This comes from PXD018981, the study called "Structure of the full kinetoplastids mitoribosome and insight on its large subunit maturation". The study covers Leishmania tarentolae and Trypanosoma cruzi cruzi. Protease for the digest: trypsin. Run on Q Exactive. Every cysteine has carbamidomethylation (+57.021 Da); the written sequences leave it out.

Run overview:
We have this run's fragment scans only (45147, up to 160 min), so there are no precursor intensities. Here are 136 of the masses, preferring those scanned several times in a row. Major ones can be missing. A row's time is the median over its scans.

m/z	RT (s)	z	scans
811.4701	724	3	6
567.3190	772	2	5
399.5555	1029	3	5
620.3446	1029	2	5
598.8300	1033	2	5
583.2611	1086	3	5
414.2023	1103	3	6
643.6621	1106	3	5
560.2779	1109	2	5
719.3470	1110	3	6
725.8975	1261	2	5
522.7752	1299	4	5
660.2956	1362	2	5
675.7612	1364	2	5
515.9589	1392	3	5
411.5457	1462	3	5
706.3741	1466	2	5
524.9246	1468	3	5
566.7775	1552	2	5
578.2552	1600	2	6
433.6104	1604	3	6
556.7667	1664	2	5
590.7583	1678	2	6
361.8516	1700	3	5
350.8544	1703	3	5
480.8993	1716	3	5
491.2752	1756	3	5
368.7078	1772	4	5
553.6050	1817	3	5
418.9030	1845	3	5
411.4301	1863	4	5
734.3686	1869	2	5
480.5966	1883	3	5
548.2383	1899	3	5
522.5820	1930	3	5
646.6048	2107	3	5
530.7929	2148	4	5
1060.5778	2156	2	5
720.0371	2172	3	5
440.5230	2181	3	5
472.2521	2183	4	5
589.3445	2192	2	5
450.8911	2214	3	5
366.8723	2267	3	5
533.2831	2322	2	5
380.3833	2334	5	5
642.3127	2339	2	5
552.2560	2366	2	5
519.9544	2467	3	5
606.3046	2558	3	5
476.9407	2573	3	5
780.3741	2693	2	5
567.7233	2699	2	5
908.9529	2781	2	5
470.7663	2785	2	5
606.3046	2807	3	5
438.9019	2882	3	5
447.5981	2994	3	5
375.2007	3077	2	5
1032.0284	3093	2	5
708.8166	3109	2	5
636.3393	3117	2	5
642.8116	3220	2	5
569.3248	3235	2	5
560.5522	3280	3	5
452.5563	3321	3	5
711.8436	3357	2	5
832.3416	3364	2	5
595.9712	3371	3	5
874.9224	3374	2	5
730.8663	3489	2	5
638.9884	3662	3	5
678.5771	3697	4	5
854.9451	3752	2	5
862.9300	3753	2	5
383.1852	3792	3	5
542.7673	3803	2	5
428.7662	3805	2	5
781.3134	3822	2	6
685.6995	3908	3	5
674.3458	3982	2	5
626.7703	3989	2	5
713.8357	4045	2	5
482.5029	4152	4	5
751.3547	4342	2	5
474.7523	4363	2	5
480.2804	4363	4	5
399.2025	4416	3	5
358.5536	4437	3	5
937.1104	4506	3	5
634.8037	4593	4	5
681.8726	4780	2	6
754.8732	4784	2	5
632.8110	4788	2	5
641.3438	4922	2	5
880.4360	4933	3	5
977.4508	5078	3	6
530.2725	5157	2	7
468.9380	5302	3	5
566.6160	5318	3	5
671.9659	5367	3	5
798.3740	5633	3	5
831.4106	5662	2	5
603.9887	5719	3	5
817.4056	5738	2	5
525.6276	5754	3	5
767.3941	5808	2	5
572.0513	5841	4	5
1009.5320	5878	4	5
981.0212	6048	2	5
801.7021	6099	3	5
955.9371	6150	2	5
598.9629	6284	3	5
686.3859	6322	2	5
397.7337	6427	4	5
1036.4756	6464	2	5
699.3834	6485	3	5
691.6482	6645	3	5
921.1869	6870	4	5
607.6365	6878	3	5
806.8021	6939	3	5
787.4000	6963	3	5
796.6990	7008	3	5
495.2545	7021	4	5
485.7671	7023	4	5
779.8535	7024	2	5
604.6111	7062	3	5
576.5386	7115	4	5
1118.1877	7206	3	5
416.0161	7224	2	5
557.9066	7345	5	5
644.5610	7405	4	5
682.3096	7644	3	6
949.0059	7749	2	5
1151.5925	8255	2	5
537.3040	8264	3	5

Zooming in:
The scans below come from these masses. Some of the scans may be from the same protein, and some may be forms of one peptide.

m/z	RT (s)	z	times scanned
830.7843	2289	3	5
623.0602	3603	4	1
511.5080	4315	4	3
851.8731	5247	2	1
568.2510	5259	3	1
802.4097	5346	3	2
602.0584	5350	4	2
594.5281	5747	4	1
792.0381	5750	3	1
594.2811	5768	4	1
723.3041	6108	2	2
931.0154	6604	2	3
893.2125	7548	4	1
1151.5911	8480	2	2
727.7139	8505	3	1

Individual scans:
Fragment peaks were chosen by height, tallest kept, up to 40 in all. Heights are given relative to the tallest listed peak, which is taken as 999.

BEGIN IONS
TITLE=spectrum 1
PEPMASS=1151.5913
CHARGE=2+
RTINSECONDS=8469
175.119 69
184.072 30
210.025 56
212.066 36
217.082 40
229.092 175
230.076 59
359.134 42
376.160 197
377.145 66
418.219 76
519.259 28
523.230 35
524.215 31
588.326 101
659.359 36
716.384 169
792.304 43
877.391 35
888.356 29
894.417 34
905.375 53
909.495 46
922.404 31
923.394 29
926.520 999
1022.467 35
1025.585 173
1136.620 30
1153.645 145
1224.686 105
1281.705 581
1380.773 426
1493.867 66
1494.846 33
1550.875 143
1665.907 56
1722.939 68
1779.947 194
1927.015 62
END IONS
What it could be: unassigned

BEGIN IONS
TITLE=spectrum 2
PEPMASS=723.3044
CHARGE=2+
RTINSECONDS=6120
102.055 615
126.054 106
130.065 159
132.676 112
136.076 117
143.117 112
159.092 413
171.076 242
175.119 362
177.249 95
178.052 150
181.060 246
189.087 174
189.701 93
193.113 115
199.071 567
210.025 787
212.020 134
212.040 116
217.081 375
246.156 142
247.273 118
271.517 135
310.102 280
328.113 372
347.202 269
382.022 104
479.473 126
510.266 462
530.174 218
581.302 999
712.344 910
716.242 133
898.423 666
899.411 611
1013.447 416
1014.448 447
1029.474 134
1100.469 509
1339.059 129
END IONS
What it could be:
1) ESESDWMAYTAR (99%)
Ions assigned: 102.06 [a1] | 136.08 [imm Y] | 159.09 [imm W] | 175.12 [y1] | 189.09 [a2] | 199.07 [b2-H2O] | 217.08 [b2] | 246.16 [y2] | 328.11 [b3-H2O] | 347.20 [y3] | 510.27 [y4] | 530.17 [b5-H2O] | 581.30 [y5] | 712.34 [y6] | 898.42 [y7] | 1013.45 [y8] | 1014.45 [y8 iso1]

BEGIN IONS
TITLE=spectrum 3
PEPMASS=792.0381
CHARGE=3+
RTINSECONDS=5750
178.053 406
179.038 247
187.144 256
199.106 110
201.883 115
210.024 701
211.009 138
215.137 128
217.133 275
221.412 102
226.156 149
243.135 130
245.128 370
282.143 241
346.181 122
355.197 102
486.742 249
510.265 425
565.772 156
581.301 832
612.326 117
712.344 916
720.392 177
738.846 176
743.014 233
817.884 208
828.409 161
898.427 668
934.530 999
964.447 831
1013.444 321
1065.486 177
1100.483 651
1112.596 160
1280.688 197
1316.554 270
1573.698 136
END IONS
Relative to scan 2, the neutral mass is about 928.50 Da heavier. Recurring here: scan 2's y4, y5, y6, y7 and y8.
What it could be:
1) FPTTPKEKESESDWMAYTAR (99%)
Ions assigned: 199.11 [int PT] | 217.13 [a2] | 226.16 [int PK] | 245.13 [b2] | 346.18 [b3] | 355.20 [int PKE] | 510.27 [y4] | 581.30 [y5] | 712.34 [y6] | 738.85 [b13++] | 743.01 [y19+++] | 898.43 [y7] | 964.45 [y16++] | 1013.44 [y8] | 1065.49 [y18++] | 1100.48 [y9] | 1316.55 [y11] | 1573.70 [y13]

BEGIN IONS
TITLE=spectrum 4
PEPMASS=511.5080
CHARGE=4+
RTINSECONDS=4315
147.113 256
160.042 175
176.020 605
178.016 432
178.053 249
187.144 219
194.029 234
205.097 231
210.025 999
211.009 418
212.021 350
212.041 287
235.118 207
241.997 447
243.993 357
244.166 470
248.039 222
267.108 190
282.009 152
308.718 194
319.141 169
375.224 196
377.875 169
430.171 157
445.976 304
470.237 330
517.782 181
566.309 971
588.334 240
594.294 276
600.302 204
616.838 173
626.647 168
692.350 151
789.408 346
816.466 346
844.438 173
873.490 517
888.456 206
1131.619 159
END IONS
What it could be:
1) FPHEYHTPTSRFPTTPK (90%)
Ions assigned: 147.11 [y1] | 244.17 [y2] | 377.88 [y10+++] | 430.17 [int HEY] | 517.78 [y9++] | 566.31 [y10++] | 600.30 [y15+++] | 616.84 [y11++] | 1131.62 [y10]

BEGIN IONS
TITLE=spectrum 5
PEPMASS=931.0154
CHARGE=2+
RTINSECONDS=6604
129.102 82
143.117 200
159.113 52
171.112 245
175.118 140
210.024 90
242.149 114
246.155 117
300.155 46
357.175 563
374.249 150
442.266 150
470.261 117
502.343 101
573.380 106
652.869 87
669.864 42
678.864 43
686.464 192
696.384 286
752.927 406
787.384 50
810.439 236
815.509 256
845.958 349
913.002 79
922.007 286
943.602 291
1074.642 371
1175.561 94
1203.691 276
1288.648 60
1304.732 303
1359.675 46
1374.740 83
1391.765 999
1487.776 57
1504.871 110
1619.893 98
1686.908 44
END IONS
What it could be: unknown

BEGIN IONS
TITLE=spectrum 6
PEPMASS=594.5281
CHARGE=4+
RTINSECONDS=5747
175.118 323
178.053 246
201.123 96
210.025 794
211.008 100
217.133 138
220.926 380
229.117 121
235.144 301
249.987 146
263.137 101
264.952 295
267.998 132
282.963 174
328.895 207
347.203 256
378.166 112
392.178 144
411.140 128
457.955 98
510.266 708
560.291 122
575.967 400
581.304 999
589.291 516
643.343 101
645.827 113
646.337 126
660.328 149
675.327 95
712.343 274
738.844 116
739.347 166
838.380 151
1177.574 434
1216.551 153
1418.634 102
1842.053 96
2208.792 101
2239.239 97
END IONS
What it could be:
1) FPTTPKEKESESDWMAYTAR selected as M+1 (90%)
Ions assigned: 175.12 [y1] | 217.13 [a2] | 347.20 [y3] | 510.27 [y4] | 581.30 [y5] | 712.34 [y6] | 738.84 [b13++] | 739.35 [b13++ iso1]

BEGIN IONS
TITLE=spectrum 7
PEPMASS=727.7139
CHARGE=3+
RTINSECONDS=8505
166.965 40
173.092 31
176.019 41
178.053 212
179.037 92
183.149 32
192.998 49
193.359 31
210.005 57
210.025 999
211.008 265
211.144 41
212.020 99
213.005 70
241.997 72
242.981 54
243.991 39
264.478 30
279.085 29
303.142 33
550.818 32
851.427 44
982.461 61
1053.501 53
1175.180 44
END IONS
What it could be:
1) TAEVVTFVAPLAMDFAETIR (60%)
2) something else (40%)
Ions assigned: 173.09 [b2] | 851.43 [y7] | 982.46 [y8] | 1053.50 [y9]

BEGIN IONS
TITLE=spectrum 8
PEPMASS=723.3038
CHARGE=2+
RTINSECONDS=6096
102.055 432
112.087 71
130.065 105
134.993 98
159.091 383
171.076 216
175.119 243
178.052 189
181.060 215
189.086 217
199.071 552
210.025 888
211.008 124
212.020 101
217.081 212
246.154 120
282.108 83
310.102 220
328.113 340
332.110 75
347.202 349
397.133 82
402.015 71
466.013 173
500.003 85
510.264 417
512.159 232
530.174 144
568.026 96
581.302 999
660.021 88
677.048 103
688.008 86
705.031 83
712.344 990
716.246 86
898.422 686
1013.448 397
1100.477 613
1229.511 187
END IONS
Same precursor as scan 2 and at about the same time. Recurring here: scan 2's y1, y2, y3, y4, y5, y6, y7 and y8.
What it could be:
1) ESESDWMAYTAR (99%)
Ions assigned: 102.06 [a1] | 112.09 [imm R-NH3] | 159.09 [imm W] | 175.12 [y1] | 189.09 [a2] | 199.07 [b2-H2O] | 217.08 [b2] | 246.15 [y2] | 328.11 [b3-H2O] | 332.11 [int ESD] | 347.20 [y3] | 510.26 [y4] | 530.17 [b5-H2O] | 581.30 [y5] | 712.34 [y6] | 716.25 [b6-H2O] | 898.42 [y7] | 1013.45 [y8] | 1100.48 [y9] | 1229.51 [y10]

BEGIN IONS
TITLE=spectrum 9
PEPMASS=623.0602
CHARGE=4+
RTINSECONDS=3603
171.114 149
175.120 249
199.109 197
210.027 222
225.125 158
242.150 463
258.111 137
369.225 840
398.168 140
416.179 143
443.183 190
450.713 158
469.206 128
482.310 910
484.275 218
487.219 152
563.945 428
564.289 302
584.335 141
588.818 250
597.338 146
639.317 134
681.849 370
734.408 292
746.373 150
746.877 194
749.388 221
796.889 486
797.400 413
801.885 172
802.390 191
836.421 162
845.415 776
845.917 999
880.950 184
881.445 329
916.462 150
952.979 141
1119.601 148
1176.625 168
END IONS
What it could be: no confident match

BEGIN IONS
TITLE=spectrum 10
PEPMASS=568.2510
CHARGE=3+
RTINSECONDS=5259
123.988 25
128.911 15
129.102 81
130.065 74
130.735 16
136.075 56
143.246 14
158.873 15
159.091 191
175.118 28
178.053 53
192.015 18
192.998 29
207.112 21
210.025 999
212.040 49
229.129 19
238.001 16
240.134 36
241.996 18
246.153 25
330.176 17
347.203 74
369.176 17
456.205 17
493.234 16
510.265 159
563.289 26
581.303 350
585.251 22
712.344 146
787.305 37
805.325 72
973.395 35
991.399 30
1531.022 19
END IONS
Relative to scan 2, the neutral mass is about 257.14 Da heavier. Recurring here: that scan's y1, y2, y3, y4, y5 and y6.
What it could be:
1) EKESESDWMAYTAR (99%)
Ions assigned: 136.08 [imm Y] | 159.09 [imm W] | 175.12 [y1] | 229.13 [y2-NH3] | 240.13 [b2-H2O] | 246.15 [y2] | 330.18 [y3-NH3] | 347.20 [y3] | 369.18 [b3-H2O] | 456.21 [b4-H2O] | 493.23 [y4-NH3] | 510.27 [y4] | 563.29 [y5-H2O] | 581.30 [y5] | 585.25 [b5-H2O] | 712.34 [y6] | 787.31 [b7-H2O] | 805.33 [b7] | 973.40 [b8-H2O] | 991.40 [b8]

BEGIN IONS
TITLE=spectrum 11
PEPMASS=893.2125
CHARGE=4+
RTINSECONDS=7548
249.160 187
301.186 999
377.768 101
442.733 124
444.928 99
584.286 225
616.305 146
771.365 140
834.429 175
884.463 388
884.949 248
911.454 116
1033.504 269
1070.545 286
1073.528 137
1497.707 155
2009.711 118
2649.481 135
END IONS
What it could be:
1) YLDKQFTHPTEPTPIYNVNKLWPMQQVPGK (60%)
2) something else (40%)
Ions assigned: 249.16 [a2] | 301.19 [y3] | 442.73 [y8++] | 584.29 [int PMQQV] | 616.31 [b10++] | 771.37 [b13-NH3++] | 884.46 [y8] | 884.95 [b15++] | 1033.50 [b8] | 1070.55 [y9]

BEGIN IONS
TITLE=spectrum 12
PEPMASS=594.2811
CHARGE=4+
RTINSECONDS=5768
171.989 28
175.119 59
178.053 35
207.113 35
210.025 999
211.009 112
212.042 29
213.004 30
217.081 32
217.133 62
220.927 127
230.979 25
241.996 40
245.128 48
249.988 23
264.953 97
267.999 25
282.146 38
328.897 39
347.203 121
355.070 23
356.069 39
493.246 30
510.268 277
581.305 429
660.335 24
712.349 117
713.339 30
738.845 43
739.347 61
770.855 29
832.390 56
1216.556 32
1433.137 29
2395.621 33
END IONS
The same neutral mass as scan 3, in a different charge state and at about the same time. The peaks in common include scan 3's b2, b13++, y4, y5 and y6.
What it could be:
1) FPTTPKEKESESDWMAYTAR (90%)
Ions assigned: 175.12 [y1] | 217.13 [a2] | 245.13 [b2] | 347.20 [y3] | 493.25 [y4-NH3] | 510.27 [y4] | 581.31 [y5] | 712.35 [y6] | 738.85 [b13++] | 739.35 [b13++ iso1]

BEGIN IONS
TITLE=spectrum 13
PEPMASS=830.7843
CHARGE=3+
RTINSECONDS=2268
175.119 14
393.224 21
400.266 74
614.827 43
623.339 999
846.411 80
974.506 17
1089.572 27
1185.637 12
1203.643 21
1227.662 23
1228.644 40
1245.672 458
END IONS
What it could be:
1) GGVVNHANIDLLLARACQRLSGR (35%)
2) something else (65%)
Ions assigned: 175.12 [y1] | 1089.57 [y19++] | 1185.64 [b12-H2O] | 1203.64 [b12] | 1245.67 [p++]

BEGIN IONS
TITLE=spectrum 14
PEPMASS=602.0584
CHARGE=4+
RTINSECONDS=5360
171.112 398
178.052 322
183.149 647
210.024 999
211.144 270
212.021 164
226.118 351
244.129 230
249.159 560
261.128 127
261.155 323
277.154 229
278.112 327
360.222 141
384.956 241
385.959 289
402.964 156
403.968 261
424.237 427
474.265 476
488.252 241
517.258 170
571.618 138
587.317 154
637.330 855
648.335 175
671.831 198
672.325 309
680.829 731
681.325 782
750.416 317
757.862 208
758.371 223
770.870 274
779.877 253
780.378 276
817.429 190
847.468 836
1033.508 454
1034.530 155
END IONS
What it could be:
1) YLDKQFTHPTEPTPIYNVNK (99%)
Ions assigned: 183.15 [int PI-CO] | 211.14 [int PI] | 244.13 [y2-NH3] | 249.16 [a2] | 261.16 [y2] | 277.15 [b2] | 278.11 [int YN] | 360.22 [y3] | 424.24 [y7++] | 474.27 [y4] | 488.25 [int PIYN] | 517.26 [b8++] | 587.32 [int PIYNV] | 637.33 [y5] | 648.34 [b5] | 671.83 [b11-H2O++] | 680.83 [b11++] | 681.33 [b11++ iso1] | 750.42 [y6] | 770.87 [b13-H2O++] | 779.88 [b13++] | 780.38 [b13++ iso1] | 847.47 [y7] | 1033.51 [b8]

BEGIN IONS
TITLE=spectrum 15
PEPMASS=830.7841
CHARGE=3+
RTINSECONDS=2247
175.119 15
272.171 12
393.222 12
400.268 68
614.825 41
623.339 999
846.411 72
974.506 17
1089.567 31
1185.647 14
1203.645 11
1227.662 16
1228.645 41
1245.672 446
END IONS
What it could be: unassigned

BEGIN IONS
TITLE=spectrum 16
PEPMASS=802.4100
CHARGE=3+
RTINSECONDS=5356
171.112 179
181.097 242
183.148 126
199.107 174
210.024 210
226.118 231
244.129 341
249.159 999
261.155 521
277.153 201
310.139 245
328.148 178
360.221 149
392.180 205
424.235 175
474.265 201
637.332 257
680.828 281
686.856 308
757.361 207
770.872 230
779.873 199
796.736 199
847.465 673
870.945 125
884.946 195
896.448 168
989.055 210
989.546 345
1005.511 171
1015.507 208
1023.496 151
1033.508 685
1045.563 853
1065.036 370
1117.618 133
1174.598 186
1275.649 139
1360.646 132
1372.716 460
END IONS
Same neutral mass as scan 14, in a different charge state and at about the same time. Shared peaks include scan 14's b11++, b13++, y2, y3, y4, y5, y7 and y7++.
What it could be:
1) YLDKQFTHPTEPTPIYNVNK (99%)
Ions assigned: 171.11 [int PT-CO] | 181.10 [int PT-H2O] | 199.11 [int PT] | 244.13 [y2-NH3] | 249.16 [a2] | 261.16 [y2] | 277.15 [b2] | 310.14 [int PTE-H2O] | 328.15 [int PTE] | 360.22 [y3] | 392.18 [b3] | 424.24 [y7++] | 474.27 [y4] | 637.33 [y5] | 680.83 [b11++] | 686.86 [y12++] | 770.87 [b13-H2O++] | 779.87 [b13++] | 796.74 [p-NH3+++] | 847.47 [y7] | 884.95 [b15++] | 896.45 [b7] | 1005.51 [a8] | 1023.50 [b17++] | 1033.51 [b8] | 1045.56 [y9] | 1065.04 [y18++] | 1174.60 [y10] | 1275.65 [y11] | 1360.65 [b11] | 1372.72 [y12]

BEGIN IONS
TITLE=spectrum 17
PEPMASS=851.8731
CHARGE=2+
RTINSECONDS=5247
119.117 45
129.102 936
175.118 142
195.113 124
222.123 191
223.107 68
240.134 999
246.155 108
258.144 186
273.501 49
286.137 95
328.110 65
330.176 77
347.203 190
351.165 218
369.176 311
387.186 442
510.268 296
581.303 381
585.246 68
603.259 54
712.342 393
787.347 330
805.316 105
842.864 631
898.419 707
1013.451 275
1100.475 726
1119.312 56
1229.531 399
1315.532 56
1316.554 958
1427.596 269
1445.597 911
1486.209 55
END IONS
The same neutral mass as scan 10, in a different charge state and at about the same time. The peaks in common include that scan's b7, y1, y2, y3, y4, y5 and y6.
What it could be:
1) EKESESDWMAYTAR (99%)
Ions assigned: 175.12 [y1] | 240.13 [b2-H2O] | 246.16 [y2] | 258.14 [b2] | 330.18 [y3-NH3] | 347.20 [y3] | 369.18 [b3-H2O] | 387.19 [b3] | 510.27 [y4] | 581.30 [y5] | 585.25 [b5-H2O] | 603.26 [b5] | 712.34 [y6] | 787.35 [y13++] | 805.32 [b7] | 842.86 [p-H2O++] | 898.42 [y7] | 1013.45 [y8] | 1100.48 [y9] | 1229.53 [y10] | 1316.55 [y11] | 1427.60 [y12-H2O] | 1445.60 [y12]

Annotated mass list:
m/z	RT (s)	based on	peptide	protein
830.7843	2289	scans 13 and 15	GGVVNHANIDLLLARACQRLSGR (only a guess)	-
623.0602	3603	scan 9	not assigned	-
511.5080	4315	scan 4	FPHEYHTPTSRFPTTPK	LysM domain-containing protein (Q4DEM5)
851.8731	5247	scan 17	EKESESDWMAYTAR	LysM domain-containing protein (Q4DEM5)
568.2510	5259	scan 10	EKESESDWMAYTAR	LysM domain-containing protein (Q4DEM5)
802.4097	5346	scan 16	YLDKQFTHPTEPTPIYNVNK	LysM domain-containing protein (Q4DEM5)
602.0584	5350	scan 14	YLDKQFTHPTEPTPIYNVNK	LysM domain-containing protein (Q4DEM5)
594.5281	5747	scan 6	FPTTPKEKESESDWMAYTAR selected as M+1	LysM domain-containing protein (Q4DEM5)
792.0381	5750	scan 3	FPTTPKEKESESDWMAYTAR	LysM domain-containing protein (Q4DEM5)
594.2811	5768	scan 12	FPTTPKEKESESDWMAYTAR	LysM domain-containing protein (Q4DEM5)
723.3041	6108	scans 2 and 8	ESESDWMAYTAR	LysM domain-containing protein (Q4DEM5)
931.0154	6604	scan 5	not assigned	-
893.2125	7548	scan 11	YLDKQFTHPTEPTPIYNVNKLWPMQQVPGK (uncertain)	LysM domain-containing protein (Q4DEM5), if the peptide is right
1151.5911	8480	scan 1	not assigned	-
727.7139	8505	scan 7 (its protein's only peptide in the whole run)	TAEVVTFVAPLAMDFAETIR (uncertain)	Pseudouridine synthase RsuA/RluA-like domain-containing protein (A0A2V2XAI7), if the peptide is right (rests on one peptide)

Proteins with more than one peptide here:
- Scans 2, 3, 4, 6, 8, 10, 12, 14, 16 and 17: 5 peptides of LysM domain-containing protein (Tc00.1047053507941.10, Q4DEM5, Trypanosoma cruzi). These scans cover residues 707-757 of its 818 residues. Scan 11 may belong here too.